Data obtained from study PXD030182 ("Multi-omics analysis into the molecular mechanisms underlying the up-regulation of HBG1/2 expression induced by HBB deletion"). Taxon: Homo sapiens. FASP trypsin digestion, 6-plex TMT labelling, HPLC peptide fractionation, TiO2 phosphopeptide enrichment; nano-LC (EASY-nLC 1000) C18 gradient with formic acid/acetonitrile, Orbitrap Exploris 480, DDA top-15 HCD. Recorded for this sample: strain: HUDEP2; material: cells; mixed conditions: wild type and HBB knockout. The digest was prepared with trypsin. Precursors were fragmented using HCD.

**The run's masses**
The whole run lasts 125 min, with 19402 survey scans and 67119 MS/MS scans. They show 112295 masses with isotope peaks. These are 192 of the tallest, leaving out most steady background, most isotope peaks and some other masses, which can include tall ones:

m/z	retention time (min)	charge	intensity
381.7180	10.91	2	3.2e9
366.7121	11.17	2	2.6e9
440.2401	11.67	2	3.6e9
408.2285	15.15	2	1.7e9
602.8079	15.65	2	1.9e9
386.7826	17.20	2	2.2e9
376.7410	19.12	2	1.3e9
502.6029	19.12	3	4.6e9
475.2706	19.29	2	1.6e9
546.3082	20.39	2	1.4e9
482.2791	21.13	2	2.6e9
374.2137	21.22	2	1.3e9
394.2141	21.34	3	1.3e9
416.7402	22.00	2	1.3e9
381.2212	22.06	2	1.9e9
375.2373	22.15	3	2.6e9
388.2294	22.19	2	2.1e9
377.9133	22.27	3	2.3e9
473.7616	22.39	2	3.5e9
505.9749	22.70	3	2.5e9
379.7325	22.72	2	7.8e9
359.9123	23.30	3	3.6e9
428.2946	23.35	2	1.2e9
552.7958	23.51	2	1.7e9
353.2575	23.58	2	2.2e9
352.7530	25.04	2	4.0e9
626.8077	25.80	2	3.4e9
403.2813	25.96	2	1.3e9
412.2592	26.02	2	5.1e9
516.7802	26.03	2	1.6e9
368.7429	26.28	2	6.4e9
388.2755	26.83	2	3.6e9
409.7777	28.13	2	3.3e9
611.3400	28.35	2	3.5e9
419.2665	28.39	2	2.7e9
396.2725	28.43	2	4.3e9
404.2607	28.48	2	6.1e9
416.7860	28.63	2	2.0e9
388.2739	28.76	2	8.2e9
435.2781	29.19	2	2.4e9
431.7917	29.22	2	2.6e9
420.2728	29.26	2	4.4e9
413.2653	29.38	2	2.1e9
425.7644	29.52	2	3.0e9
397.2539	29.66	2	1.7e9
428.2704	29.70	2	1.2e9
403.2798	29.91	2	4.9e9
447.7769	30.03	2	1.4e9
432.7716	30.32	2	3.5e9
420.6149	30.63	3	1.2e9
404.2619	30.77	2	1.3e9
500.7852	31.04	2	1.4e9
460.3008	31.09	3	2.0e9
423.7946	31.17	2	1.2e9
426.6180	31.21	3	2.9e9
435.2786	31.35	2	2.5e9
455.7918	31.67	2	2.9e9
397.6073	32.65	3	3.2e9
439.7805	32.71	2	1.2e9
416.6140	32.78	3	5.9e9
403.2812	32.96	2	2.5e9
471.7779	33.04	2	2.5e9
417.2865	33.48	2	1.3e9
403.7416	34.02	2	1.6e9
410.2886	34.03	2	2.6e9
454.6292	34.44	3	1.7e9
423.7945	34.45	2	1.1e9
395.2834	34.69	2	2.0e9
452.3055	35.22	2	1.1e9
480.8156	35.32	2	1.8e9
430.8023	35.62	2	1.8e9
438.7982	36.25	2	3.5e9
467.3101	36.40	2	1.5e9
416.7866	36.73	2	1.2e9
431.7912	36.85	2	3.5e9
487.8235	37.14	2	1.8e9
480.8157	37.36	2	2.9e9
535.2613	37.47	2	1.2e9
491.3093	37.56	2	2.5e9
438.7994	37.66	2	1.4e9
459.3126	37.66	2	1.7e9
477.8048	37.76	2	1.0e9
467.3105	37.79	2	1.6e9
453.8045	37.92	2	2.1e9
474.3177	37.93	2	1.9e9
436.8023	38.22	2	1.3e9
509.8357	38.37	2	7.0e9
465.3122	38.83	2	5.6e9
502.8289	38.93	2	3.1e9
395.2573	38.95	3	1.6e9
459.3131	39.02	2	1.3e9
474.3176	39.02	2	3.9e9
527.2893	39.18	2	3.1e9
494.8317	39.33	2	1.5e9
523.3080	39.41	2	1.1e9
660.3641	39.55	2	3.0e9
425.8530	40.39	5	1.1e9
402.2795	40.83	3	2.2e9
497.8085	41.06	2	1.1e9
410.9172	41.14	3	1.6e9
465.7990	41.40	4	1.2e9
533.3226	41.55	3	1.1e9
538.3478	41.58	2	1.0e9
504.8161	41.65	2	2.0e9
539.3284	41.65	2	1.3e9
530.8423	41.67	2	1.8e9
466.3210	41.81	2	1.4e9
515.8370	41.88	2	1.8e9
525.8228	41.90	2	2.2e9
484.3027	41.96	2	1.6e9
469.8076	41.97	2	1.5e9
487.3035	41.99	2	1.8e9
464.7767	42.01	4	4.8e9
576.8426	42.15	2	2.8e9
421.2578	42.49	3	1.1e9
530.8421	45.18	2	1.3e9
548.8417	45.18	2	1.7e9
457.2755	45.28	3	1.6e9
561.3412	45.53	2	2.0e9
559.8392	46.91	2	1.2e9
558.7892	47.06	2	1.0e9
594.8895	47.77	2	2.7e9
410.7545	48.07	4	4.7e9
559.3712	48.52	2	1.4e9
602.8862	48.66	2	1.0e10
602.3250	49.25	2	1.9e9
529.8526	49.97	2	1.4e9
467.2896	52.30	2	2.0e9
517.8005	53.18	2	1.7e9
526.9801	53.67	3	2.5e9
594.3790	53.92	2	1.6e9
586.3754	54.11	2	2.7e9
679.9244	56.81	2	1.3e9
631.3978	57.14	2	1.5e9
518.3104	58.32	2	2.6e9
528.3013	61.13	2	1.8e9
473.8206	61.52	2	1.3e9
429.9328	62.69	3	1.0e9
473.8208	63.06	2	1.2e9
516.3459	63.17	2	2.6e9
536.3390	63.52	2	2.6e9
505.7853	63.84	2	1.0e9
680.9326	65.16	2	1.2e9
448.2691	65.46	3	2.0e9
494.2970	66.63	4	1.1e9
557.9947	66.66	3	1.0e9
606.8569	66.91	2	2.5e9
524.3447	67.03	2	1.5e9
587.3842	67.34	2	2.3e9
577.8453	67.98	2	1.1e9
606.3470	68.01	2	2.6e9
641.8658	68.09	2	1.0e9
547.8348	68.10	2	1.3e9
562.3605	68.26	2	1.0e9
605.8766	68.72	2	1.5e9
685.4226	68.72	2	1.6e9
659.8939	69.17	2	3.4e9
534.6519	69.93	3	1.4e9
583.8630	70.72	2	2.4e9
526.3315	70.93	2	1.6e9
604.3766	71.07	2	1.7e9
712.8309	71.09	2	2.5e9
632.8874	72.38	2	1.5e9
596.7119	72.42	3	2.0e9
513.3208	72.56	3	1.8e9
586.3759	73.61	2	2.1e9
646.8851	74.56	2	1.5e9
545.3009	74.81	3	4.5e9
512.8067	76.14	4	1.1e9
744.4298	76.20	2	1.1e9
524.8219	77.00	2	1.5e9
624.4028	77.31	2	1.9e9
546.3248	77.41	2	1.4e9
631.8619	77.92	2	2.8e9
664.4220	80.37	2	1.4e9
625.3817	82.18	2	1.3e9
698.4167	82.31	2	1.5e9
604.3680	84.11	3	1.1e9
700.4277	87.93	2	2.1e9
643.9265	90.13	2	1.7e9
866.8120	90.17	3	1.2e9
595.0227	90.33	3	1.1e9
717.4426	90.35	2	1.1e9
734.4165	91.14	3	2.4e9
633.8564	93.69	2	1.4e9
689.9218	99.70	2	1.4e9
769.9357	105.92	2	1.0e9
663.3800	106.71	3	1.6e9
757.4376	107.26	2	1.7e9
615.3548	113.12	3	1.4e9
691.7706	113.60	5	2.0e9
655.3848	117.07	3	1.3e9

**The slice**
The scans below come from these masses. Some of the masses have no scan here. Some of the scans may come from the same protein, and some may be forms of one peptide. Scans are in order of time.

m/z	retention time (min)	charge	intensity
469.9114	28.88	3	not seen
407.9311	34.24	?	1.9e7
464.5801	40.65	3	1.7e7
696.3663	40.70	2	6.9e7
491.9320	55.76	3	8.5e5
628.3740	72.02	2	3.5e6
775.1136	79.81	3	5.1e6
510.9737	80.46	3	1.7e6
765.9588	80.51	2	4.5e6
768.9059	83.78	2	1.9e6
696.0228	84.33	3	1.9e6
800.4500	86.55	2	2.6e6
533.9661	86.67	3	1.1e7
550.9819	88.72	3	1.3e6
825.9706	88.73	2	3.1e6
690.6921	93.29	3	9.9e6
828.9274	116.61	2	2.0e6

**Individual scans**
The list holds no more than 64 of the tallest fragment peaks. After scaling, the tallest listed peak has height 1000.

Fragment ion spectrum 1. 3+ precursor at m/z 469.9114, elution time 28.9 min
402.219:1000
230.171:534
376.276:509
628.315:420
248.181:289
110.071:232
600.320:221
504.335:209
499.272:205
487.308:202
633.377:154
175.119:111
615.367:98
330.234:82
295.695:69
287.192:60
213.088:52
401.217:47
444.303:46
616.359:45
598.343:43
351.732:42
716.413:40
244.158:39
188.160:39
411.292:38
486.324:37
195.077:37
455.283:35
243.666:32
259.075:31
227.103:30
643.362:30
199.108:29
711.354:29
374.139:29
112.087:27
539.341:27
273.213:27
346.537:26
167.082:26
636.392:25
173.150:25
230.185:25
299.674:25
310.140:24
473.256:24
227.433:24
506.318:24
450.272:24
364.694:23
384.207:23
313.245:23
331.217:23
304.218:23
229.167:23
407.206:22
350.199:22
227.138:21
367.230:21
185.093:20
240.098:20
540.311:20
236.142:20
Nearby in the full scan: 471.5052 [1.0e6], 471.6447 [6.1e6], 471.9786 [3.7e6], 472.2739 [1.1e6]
Candidates, best first:
1) (tmt)-GDPEM(ox)EQK(tmt) (high)
Matched peaks: {"int DP-CO": 185.093, "int PE-CO": 199.108, "int DP": 213.088, "int PE": 227.103, "whole tag": 230.171, "y(2)-NH3(2+)": 244.158, "b(1)": 287.192, "int PEM(ox)": 374.139, "y(1)": 376.276, "b(2)-H2O": 384.207, "b(2)": 402.219, "y(2)-H2O": 486.324, "y(2)-NH3": 487.308, "b(3)": 499.272, "y(2)": 504.335, "a(4)": 600.320, "y(3)-H2O": 615.367, "b(4)": 628.315, "y(3)": 633.377, "b(5)-CH4SO": 711.354, "y(4)-CH4SO": 716.413}

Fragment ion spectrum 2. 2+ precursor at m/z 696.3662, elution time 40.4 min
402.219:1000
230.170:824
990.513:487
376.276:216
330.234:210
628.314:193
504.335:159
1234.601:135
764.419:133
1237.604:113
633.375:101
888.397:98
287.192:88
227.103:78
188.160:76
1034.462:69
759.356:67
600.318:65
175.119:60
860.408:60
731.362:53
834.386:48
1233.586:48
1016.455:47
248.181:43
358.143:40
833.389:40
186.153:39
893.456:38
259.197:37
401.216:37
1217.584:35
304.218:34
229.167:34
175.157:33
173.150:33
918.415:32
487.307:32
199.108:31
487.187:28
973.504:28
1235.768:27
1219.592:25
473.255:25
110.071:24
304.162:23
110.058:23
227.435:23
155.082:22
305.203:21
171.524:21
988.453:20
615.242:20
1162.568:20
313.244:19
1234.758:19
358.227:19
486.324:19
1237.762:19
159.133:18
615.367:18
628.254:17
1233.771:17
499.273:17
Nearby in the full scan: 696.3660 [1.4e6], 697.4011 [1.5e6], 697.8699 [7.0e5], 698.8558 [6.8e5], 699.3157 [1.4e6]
Compared with scan 1, the neutral mass is about 15.99 Da lighter. The peaks in common include that scan's b(1), b(2), b(3), b(4), y(1), y(2) and y(3).
Candidates, best first:
1) (tmt)-GDPEMEQK(tmt) (high)
Matched peaks: {"int PE-CO": 199.108, "int PE": 227.103, "whole tag": 230.170, "a(1)": 259.197, "b(1)": 287.192, "int PEM": 358.143, "y(1)": 376.276, "b(2)": 402.219, "y(2)-H2O": 486.324, "int PEME": 487.187, "y(2)-NH3": 487.307, "b(3)": 499.273, "y(2)": 504.335, "a(4)": 600.318, "int PEMEQ": 615.242, "y(3)-H2O": 615.367, "b(4)": 628.314, "y(3)": 633.375, "a(5)": 731.362, "b(5)": 759.356, "y(4)": 764.419, "a(6)": 860.408, "b(6)": 888.397, "y(5)": 893.456, "y(6)": 990.513, "b(7)": 1016.455}

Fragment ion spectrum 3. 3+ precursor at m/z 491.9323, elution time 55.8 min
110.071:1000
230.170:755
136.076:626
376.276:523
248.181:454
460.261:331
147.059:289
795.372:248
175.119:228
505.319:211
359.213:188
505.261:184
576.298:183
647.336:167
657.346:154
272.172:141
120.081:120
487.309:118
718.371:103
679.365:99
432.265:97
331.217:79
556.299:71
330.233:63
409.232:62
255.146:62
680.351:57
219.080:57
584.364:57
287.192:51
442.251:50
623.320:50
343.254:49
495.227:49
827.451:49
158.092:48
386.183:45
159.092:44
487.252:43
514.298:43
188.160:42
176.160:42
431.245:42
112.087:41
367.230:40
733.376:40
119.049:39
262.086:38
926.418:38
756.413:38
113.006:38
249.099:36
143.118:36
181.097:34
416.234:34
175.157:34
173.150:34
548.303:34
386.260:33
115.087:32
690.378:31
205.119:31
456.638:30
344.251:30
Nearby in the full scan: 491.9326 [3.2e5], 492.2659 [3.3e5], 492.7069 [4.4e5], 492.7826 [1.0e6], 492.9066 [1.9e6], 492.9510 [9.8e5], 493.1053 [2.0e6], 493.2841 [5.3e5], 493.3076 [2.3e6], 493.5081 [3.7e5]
Candidates, best first:
1) (tmt)-GW(diox)AAAVTFHPR (fairly high)
Matched peaks: {"H immonium": 110.071, "R-NH3 immonium": 112.087, "F immonium": 120.081, "y(1)-NH3": 158.092, "W immonium": 159.092, "y(1)": 175.119, "y(3)(2+)": 205.119, "whole tag": 230.170, "y(2)-NH3": 255.146, "y(2)": 272.172, "b(1)": 287.192, "int TFH": 386.183, "y(3)": 409.232, "b(2)-H2O": 487.252, "b(2)": 505.261, "a(3)": 548.303, "y(4)": 556.299, "b(3)": 576.298, "b(4)": 647.336, "y(5)": 657.346, "a(5)": 690.378, "b(5)": 718.371, "y(6)": 756.413, "y(7)": 827.451}

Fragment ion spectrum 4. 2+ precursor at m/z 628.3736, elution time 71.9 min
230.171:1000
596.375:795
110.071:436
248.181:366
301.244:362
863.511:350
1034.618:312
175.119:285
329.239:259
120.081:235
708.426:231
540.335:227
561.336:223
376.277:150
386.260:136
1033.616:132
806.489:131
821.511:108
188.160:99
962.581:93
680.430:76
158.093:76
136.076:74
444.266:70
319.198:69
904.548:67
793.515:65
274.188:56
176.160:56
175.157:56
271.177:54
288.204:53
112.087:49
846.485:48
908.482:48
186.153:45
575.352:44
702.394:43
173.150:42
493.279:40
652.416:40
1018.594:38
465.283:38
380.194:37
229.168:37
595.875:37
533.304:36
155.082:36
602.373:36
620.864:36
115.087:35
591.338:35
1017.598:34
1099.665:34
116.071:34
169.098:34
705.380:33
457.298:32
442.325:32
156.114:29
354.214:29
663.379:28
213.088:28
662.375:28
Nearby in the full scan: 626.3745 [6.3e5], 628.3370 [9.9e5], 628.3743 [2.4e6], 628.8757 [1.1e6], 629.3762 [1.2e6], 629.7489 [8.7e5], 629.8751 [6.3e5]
Candidates, best first:
1) (tmt)-VGPGPALM(ox)LR (high)
Matched peaks: {"R-NH3 immonium": 112.087, "y(1)-NH3": 158.093, "y(1)": 175.119, "whole tag": 230.171, "y(2)-NH3": 271.177, "y(2)": 288.204, "a(1)": 301.244, "b(1)": 329.239, "b(2)": 386.260, "b(4)": 540.335, "precursor-CH4SO(2+)": 596.375, "y(6)-CH4SO": 652.416, "a(6)": 680.430, "b(6)": 708.426, "a(7)": 793.515, "y(8)-CH4SO": 806.489, "b(7)": 821.511, "y(9)-CH4SO": 863.511, "b(8)-CH4SO": 904.548}

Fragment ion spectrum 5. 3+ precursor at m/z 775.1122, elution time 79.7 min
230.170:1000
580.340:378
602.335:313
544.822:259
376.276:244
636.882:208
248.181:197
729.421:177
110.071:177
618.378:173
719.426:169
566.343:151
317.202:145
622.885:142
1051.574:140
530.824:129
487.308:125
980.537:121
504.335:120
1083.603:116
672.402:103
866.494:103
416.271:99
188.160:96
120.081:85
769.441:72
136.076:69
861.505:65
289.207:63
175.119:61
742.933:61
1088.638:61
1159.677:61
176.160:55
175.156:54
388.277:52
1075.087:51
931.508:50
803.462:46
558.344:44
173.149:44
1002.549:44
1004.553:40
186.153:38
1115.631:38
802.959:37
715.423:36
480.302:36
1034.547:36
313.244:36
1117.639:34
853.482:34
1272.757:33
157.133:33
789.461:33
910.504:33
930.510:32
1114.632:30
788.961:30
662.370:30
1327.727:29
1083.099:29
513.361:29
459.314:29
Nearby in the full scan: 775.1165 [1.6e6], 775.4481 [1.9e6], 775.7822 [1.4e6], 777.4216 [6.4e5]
Candidates, best first:
1) (tmt)-SVADK(tmt)EAIANFTNQK(tmt) (high)
Matched peaks: {"F immonium": 120.081, "whole tag": 230.170, "a(1)": 289.207, "b(1)": 317.202, "y(1)": 376.276, "a(2)": 388.277, "b(2)": 416.271, "a(3)": 459.314, "b(5)(2+)": 480.302, "b(3)": 487.308, "y(2)": 504.335, "b(6)(2+)": 544.822, "int K(tmt)EA": 558.344, "b(7)(2+)": 580.340, "b(4)": 602.335, "y(3)": 618.378, "b(8)(2+)": 636.882, "b(9)(2+)": 672.402, "y(4)": 719.426, "b(10)(2+)": 729.421, "precursor-NH3(3+)": 769.441, "b(11)(2+)": 802.959, "b(11)(2+) isotope": 803.462, "b(12)(2+)": 853.482, "y(11)(2+)": 861.505, "y(5)": 866.494, "b(13)(2+)": 910.504, "y(6)": 980.537, "y(7)-NH3": 1034.547, "y(7)": 1051.574, "b(6)": 1088.638, "b(7)": 1159.677, "b(8)": 1272.757}

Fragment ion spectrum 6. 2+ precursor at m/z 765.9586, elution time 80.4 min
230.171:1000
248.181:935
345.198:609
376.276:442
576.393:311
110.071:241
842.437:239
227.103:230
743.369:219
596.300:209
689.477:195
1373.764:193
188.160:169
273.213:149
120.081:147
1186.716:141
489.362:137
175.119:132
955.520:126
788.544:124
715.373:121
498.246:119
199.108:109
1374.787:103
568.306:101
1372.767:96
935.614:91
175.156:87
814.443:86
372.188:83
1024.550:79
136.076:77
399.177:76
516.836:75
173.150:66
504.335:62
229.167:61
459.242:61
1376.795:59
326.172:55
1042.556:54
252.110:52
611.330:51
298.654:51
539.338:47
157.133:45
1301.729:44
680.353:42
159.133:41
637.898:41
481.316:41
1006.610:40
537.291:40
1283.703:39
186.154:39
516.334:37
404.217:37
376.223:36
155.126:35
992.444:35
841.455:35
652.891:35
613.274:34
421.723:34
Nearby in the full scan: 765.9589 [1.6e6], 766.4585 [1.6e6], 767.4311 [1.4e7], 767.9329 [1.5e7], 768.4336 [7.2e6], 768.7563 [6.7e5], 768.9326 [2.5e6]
Candidates, best first:
1) (tmt)-N(deam)GGHFVISIK(tmt) (high)
Matched peaks: {"H immonium": 110.071, "F immonium": 120.081, "whole tag": 230.171, "int GGH": 252.110, "b(1)": 345.198, "b(5)(2+)": 372.188, "y(1)": 376.276, "int GGHF": 399.177, "b(6)(2+)": 421.723, "b(3)": 459.242, "y(2)": 489.362, "a(4)": 568.306, "y(3)": 576.393, "b(4)": 596.300, "y(4)": 689.477, "a(5)": 715.373, "b(5)": 743.369, "y(5)": 788.544, "a(6)": 814.443, "b(6)": 842.437, "y(6)": 935.614, "b(7)": 955.520, "b(8)-H2O": 1024.550, "b(8)": 1042.556, "y(9)": 1186.716}

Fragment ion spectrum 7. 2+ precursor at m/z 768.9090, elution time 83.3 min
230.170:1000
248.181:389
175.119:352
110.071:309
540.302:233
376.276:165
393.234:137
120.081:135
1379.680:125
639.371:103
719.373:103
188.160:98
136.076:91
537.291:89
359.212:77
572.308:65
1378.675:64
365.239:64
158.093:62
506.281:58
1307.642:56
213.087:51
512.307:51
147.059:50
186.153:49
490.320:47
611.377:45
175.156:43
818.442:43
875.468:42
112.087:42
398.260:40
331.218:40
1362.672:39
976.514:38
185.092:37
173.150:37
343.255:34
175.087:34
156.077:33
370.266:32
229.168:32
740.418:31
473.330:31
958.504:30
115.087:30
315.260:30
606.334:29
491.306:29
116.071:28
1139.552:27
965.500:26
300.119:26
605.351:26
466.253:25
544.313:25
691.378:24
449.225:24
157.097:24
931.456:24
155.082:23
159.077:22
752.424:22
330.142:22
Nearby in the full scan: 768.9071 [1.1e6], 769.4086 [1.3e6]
Candidates, best first:
1) [+229.1629]-PAC[+71.0371]FVGTITGDR (medium)
Matched peaks: {"R-NH3 immonium": 112.087, "F immonium": 120.081, "y(1)-NH3": 158.093, "y(1)": 175.119, "whole tag": 230.170, "y(3)-NH3": 330.142, "a(2)": 370.266, "b(2)": 398.260, "a(3)": 544.313, "b(3)": 572.308, "a(4)": 691.378, "b(4)": 719.373, "b(5)": 818.442, "b(6)": 875.468, "b(7)-H2O": 958.504, "y(9)": 965.500, "b(7)": 976.514, "y(10)": 1139.552, "b(11)": 1362.672}

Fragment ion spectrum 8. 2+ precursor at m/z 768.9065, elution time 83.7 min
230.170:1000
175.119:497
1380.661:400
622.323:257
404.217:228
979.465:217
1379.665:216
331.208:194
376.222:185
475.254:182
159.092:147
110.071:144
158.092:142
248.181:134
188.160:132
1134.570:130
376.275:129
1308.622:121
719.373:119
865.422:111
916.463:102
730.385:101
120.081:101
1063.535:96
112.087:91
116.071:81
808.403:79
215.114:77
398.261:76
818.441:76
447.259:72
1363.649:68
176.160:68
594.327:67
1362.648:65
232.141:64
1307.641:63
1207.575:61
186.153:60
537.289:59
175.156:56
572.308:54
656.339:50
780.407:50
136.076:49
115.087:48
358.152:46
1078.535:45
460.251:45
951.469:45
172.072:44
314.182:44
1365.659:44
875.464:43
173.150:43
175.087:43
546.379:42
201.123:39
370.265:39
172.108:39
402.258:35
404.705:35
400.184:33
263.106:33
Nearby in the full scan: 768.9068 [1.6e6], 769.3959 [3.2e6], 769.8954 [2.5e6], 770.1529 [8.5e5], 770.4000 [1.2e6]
Candidates, best first:
1) [+229.1629]-PAC[+71.0371]FVGTITGDR (medium)
Matched peaks: {"R-NH3 immonium": 112.087, "F immonium": 120.081, "y(1)-NH3": 158.092, "y(1)": 175.119, "whole tag": 230.170, "a(2)": 370.265, "b(2)": 398.261, "b(3)": 572.308, "b(4)": 719.373, "b(5)": 818.441, "b(6)": 875.464}

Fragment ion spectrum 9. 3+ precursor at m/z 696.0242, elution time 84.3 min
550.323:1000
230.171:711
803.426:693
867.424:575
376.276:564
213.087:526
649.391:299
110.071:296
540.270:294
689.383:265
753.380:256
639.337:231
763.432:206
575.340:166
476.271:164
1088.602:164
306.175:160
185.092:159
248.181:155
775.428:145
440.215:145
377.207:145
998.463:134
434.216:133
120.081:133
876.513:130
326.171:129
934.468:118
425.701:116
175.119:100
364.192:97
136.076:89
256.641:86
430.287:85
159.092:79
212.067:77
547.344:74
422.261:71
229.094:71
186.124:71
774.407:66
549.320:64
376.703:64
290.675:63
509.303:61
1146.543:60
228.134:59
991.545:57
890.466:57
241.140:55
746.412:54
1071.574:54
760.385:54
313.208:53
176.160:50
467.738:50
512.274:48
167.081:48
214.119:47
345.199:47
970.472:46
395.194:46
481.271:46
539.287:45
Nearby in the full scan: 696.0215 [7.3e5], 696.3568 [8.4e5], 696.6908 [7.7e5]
Candidates, best first:
1) [+229.1629]-M[+15.9949]YVNNMPDLNVC[+71.0371]K[+229.1629] (fairly high)
Matched peaks: {"Y immonium": 136.076, "int PD-CO": 185.092, "int VN-CO": 186.124, "int PD": 213.087, "int VN": 214.119, "int LN": 228.134, "int NN": 229.094, "whole tag": 230.171, "int PDL": 326.171, "y(1)": 376.276, "b(1)": 377.207, "int PDLN": 440.215, "b(2)-CH4SO": 476.271, "a(2)": 512.274, "b(2)": 540.270, "y(2)": 550.323, "b(3)-CH4SO": 575.340, "b(3)": 639.337, "y(3)": 649.391, "b(4)-CH4SO": 689.383, "y(4)-NH3": 746.412, "b(4)": 753.380, "y(4)": 763.432, "b(5)-CH4SO": 803.426, "b(5)": 867.424, "y(5)": 876.513, "b(6)-CH4SO": 934.468, "a(6)": 970.472, "y(6)": 991.545, "b(6)": 998.463, "y(7)-NH3": 1071.574, "y(7)": 1088.602, "b(8)-CH4SO": 1146.543}

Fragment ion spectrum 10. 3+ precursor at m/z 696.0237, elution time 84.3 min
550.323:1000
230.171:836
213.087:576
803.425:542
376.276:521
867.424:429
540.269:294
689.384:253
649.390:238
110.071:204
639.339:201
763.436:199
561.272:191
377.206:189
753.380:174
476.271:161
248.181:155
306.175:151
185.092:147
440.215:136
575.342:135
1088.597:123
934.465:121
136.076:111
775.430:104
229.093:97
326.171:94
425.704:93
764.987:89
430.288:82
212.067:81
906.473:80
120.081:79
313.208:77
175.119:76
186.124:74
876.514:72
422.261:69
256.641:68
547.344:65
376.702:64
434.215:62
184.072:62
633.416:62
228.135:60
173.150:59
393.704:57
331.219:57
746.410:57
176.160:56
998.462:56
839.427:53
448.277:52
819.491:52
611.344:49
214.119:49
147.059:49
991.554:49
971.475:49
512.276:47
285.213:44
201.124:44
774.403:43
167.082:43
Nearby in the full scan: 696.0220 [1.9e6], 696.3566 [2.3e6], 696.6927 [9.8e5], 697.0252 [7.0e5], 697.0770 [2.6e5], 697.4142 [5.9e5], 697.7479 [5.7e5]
The same precursor as scan 9 and at about the same time. The peaks in common include scan 9's b(6), y(1), y(2), y(3), y(4), y(5), y(6) and y(7).
Candidates, best first:
1) [+229.1629]-M[+15.9949]YVNNMPDLNVC[+71.0371]K[+229.1629] (fairly high)
Matched peaks: {"Y immonium": 136.076, "whole tag": 230.171, "int PDL": 326.171, "y(1)": 376.276, "b(1)": 377.206, "int PDLN": 440.215, "b(2)-CH4SO": 476.271, "a(2)": 512.276, "b(2)": 540.269, "y(2)": 550.323, "b(3)-CH4SO": 575.342, "a(3)": 611.344, "b(3)": 639.339, "y(3)": 649.390, "b(4)-CH4SO": 689.384, "y(4)-NH3": 746.410, "b(4)": 753.380, "y(4)": 763.436, "b(5)-CH4SO": 803.425, "a(5)": 839.427, "b(5)": 867.424, "y(5)": 876.514, "b(6)-CH4SO": 934.465, "y(6)": 991.554, "b(6)": 998.462, "y(7)": 1088.597}

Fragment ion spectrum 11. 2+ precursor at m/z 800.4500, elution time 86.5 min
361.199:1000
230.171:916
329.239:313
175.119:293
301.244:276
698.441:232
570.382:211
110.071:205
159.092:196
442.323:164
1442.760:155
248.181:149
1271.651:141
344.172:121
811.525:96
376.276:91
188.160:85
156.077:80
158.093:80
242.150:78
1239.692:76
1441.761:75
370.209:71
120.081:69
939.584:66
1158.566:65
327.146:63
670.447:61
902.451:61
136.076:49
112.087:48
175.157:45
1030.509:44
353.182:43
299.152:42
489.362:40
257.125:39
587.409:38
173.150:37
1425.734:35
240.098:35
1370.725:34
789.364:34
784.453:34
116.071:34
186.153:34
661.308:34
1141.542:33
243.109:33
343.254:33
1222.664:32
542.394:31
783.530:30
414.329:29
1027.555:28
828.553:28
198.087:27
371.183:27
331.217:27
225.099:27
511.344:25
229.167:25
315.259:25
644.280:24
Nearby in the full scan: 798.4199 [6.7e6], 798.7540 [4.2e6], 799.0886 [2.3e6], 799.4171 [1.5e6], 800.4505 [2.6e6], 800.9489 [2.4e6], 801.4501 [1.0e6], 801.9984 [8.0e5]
Candidates, best first:
1) (tmt)-VLQQLQQGDWR (fairly high)
Matched peaks: {"R-NH3 immonium": 112.087, "y(1)-NH3": 158.093, "W immonium": 159.092, "y(1)": 175.119, "whole tag": 230.171, "int LQ": 242.150, "int QQ": 257.125, "a(1)": 301.244, "b(1)": 329.239, "y(2)-NH3": 344.172, "y(2)": 361.199, "int LQQ": 370.209, "a(2)": 414.329, "b(2)": 442.323, "b(3)": 570.382, "y(5)-NH3": 644.280, "y(5)": 661.308, "a(4)": 670.447, "b(4)": 698.441, "a(5)": 783.530, "y(6)": 789.364, "b(5)": 811.525, "y(7)": 902.451, "b(6)": 939.584, "y(8)": 1030.509, "y(9)-NH3": 1141.542, "y(9)": 1158.566, "b(9)-NH3": 1222.664, "b(9)": 1239.692, "y(10)": 1271.651}

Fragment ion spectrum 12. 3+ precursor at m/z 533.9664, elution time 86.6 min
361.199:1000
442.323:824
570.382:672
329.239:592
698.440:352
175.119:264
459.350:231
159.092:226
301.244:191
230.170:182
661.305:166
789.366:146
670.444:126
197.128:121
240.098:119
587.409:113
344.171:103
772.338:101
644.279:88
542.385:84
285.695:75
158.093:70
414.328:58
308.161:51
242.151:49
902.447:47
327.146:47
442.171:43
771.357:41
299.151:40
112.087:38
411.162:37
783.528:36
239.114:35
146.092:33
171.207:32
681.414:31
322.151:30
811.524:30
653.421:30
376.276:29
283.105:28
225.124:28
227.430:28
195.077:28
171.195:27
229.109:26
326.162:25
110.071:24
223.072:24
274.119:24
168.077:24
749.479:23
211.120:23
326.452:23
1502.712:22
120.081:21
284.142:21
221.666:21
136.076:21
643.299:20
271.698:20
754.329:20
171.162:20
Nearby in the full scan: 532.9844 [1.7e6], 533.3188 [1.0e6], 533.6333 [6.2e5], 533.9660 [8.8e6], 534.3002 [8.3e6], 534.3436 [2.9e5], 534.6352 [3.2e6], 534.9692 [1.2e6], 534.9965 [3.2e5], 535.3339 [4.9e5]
The same neutral mass as scan 11, at another charge and at about the same time. Shared peaks include that scan's b(3), b(4), b(5), y(1), y(2), y(5), y(6) and y(7).
Candidates, best first:
1) (tmt)-VLQQLQQGDWR (high)
Matched peaks: {"R-NH3 immonium": 112.087, "y(1)-NH3": 158.093, "W immonium": 159.092, "y(1)": 175.119, "whole tag": 230.170, "int LQ": 242.151, "a(1)": 301.244, "y(5)-H2O(2+)": 322.151, "b(1)": 329.239, "y(2)-NH3": 344.171, "y(2)": 361.199, "a(2)": 414.328, "b(2)": 442.323, "a(3)": 542.385, "b(3)": 570.382, "y(5)-H2O": 643.299, "y(5)-NH3": 644.279, "y(5)": 661.305, "a(4)": 670.444, "b(4)-NH3": 681.414, "b(4)": 698.440, "y(6)-H2O": 771.357, "y(6)-NH3": 772.338, "a(5)": 783.528, "y(6)": 789.366, "b(5)": 811.524, "y(7)": 902.447}

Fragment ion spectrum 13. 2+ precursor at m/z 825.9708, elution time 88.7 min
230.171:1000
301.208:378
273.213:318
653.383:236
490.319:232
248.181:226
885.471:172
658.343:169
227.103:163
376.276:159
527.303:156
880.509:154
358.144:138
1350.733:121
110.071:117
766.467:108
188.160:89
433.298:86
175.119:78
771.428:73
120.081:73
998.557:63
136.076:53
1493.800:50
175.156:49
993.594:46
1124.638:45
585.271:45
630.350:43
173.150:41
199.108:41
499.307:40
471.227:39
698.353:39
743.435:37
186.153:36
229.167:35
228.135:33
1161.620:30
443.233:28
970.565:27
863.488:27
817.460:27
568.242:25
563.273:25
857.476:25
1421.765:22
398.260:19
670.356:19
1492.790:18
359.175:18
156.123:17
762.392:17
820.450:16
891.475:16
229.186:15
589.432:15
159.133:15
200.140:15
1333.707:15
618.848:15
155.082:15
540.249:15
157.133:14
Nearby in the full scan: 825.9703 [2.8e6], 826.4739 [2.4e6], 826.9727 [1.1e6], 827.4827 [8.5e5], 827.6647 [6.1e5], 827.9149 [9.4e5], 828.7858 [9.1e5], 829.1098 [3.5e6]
Candidates, best first:
1) (tmt)-APEMINLYGGK(tmt) (high)
Matched peaks: {"Y immonium": 136.076, "int PE-CO": 199.108, "int IN-CO": 200.140, "int PE": 227.103, "int IN": 228.135, "whole tag": 230.171, "a(1)": 273.213, "b(1)": 301.208, "int PEM": 358.144, "int MIN": 359.175, "y(1)": 376.276, "b(2)": 398.260, "y(2)": 433.298, "int PEMI": 471.227, "y(3)": 490.319, "a(3)": 499.307, "b(3)": 527.303, "int PEMIN": 585.271, "a(4)": 630.350, "y(4)": 653.383, "b(4)": 658.343, "int PEMINL": 698.353, "a(5)": 743.435, "y(5)": 766.467, "b(5)": 771.428, "precursor-NH3(2+)": 817.460, "a(6)": 857.476, "y(6)-NH3": 863.488, "y(6)": 880.509, "b(6)": 885.471, "a(7)": 970.565, "y(7)": 993.594, "b(7)": 998.557, "y(8)": 1124.638, "b(8)": 1161.620, "y(10)-NH3": 1333.707, "y(10)": 1350.733}

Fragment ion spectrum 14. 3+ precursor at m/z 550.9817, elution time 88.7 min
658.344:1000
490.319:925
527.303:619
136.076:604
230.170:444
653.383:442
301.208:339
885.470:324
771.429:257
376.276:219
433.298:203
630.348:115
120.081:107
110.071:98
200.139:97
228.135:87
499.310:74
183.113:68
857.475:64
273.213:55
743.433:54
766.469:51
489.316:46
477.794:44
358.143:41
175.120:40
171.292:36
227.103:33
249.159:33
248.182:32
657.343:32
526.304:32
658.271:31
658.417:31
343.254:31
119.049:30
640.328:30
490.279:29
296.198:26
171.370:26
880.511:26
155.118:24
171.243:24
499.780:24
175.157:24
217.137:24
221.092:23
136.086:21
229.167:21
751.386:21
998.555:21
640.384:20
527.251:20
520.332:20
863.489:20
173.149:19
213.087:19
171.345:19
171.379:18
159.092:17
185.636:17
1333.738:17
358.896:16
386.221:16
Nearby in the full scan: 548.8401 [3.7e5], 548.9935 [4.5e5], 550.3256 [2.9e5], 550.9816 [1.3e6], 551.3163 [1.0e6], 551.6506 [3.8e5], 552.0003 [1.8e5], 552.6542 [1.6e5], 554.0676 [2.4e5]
The same neutral mass as scan 13, at another charge and at about the same time. The peaks in common include scan 13's b(6), b(7), y(1), y(2), y(3), y(4), y(5) and y(6).
Candidates, best first:
1) (tmt)-APEMINLYGGK(tmt) (high)
Matched peaks: {"Y immonium": 136.076, "int IN-CO": 200.139, "int YG": 221.092, "int PE": 227.103, "int IN": 228.135, "whole tag": 230.170, "a(1)": 273.213, "b(1)": 301.208, "int PEM": 358.143, "y(1)": 376.276, "y(2)": 433.298, "y(3)": 490.319, "a(3)": 499.310, "b(3)": 527.303, "a(4)": 630.348, "b(4)-H2O": 640.328, "y(4)": 653.383, "b(4)": 658.344, "a(5)": 743.433, "y(5)": 766.469, "b(5)": 771.429, "a(6)": 857.475, "y(6)-NH3": 863.489, "y(6)": 880.511, "b(6)": 885.470, "b(7)": 998.555}

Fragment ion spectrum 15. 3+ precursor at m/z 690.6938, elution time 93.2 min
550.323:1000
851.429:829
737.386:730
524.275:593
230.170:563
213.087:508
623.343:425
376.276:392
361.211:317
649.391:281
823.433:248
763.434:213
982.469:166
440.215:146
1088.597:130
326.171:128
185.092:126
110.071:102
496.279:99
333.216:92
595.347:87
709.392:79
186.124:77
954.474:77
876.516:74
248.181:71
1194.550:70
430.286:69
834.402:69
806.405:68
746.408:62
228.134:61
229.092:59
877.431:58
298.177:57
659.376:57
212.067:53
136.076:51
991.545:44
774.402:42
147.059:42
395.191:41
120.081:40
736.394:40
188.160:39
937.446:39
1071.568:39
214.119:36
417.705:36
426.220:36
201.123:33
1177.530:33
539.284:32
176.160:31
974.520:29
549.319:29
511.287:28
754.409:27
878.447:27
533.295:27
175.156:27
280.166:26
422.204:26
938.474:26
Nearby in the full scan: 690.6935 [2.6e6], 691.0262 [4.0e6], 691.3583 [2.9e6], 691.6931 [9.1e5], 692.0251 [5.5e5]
Against scan 10, the neutral mass is about 15.99 Da lighter. Shared peaks include scan 10's y(1), y(2), y(3), y(4), y(5), y(6) and y(7). Shifted by that mass: that scan's b(1) to 361.211, b(2) to 524.275, b(3) to 623.343, b(4) to 737.386, b(5) to 851.429.
Candidates, best first:
1) [+229.1629]-MYVNNMPDLNVC[+71.0371]K[+229.1629] (fairly high)
Matched peaks: {"Y immonium": 136.076, "int PD-CO": 185.092, "int VN-CO": 186.124, "int PD": 213.087, "int VN": 214.119, "int LN": 228.134, "int NN": 229.092, "whole tag": 230.170, "int PDL": 326.171, "a(1)": 333.216, "b(1)": 361.211, "y(1)": 376.276, "int PDLN": 440.215, "y(6)(2+)": 496.279, "b(2)": 524.275, "y(2)-NH3": 533.295, "int PDLNV": 539.284, "y(2)": 550.323, "a(3)": 595.347, "b(3)": 623.343, "y(3)": 649.391, "a(4)": 709.392, "b(4)": 737.386, "y(4)-NH3": 746.408, "y(4)": 763.434, "a(5)": 823.433, "b(5)-NH3": 834.402, "b(5)": 851.429, "y(5)": 876.516, "a(6)": 954.474, "y(6)-NH3": 974.520, "b(6)": 982.469, "y(6)": 991.545, "y(7)-NH3": 1071.568, "y(7)": 1088.597, "b(8)-NH3": 1177.530, "b(8)": 1194.550}

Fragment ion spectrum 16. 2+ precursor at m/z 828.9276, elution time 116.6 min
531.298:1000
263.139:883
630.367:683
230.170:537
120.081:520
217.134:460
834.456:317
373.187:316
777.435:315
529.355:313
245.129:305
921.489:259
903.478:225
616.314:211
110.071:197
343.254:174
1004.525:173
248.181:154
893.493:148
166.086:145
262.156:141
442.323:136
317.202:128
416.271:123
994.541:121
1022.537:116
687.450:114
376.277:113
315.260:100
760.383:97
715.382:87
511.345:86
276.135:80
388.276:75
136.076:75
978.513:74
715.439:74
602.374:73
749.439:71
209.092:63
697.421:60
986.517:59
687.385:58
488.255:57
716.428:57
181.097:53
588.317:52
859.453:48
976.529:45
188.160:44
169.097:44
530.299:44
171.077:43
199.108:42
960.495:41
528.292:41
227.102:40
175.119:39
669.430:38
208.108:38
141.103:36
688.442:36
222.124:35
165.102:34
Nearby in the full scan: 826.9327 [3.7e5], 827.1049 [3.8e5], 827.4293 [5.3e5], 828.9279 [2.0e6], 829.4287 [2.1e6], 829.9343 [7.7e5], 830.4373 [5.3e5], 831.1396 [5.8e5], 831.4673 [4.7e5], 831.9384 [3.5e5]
Candidates, best first:
1) (tmt)-SVDVFGSTPFQPF (high)
Matched peaks: {"F immonium": 120.081, "y(1)": 166.086, "int TP-H2O": 181.097, "int TP": 199.108, "whole tag": 230.170, "y(2)-H2O": 245.129, "y(2)": 263.139, "int FQ": 276.135, "b(1)": 317.202, "y(3)-H2O": 373.187, "a(2)": 388.276, "b(2)": 416.271, "b(3)": 531.298, "a(4)": 602.374, "b(4)": 630.367, "a(5)": 749.439, "b(5)": 777.435, "b(6)": 834.456, "a(7)": 893.493, "b(7)-H2O": 903.478, "b(7)": 921.489, "a(8)": 994.541, "b(8)-H2O": 1004.525, "b(8)": 1022.537}

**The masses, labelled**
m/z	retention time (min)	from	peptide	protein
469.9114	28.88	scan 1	(tmt)-GDPEM(ox)EQK(tmt)	PFAS
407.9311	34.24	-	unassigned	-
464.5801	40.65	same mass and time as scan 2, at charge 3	(tmt)-GDPEMEQK(tmt)	PFAS
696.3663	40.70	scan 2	(tmt)-GDPEMEQK(tmt)	PFAS
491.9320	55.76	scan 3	(tmt)-GW(diox)AAAVTFHPR	PFAS
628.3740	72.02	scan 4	(tmt)-VGPGPALM(ox)LR	PFAS
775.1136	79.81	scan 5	(tmt)-SVADK(tmt)EAIANFTNQK(tmt)	BMP2K
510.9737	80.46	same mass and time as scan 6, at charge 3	(tmt)-N(deam)GGHFVISIK(tmt)	FBL
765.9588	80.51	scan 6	(tmt)-N(deam)GGHFVISIK(tmt)	FBL
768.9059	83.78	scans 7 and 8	[+229.1629]-PAC[+71.0371]FVGTITGDR (uncertain)	PFAS, if the peptide is right
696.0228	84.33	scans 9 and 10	[+229.1629]-M[+15.9949]YVNNMPDLNVC[+71.0371]K[+229.1629]	BMP2K
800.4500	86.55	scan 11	(tmt)-VLQQLQQGDWR	BMP2K
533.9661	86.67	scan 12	(tmt)-VLQQLQQGDWR	BMP2K
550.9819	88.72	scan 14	(tmt)-APEMINLYGGK(tmt)	BMP2K
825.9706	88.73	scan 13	(tmt)-APEMINLYGGK(tmt)	BMP2K
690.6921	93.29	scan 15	[+229.1629]-MYVNNMPDLNVC[+71.0371]K[+229.1629]	BMP2K
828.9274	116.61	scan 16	(tmt)-SVDVFGSTPFQPF	BMP2K

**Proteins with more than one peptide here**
- Scans 1, 2, 3 and 4: 3 peptides of Phosphoribosylformylglycinamidine synthase (PFAS, O15067). These scans cover residues 487-494, 1128-1138 and 1211-1220 of its 1338 residues. Scans 7 and 8 may belong here too.
- Scans 5, 9, 10, 11, 12, 13, 14, 15 and 16: 5 peptides of BMP-2-inducible protein kinase (BMP2K, Q9NSY1). These scans cover residues 81-93, 231-241, 437-447, 599-613 and 928-940 of its 1161 residues.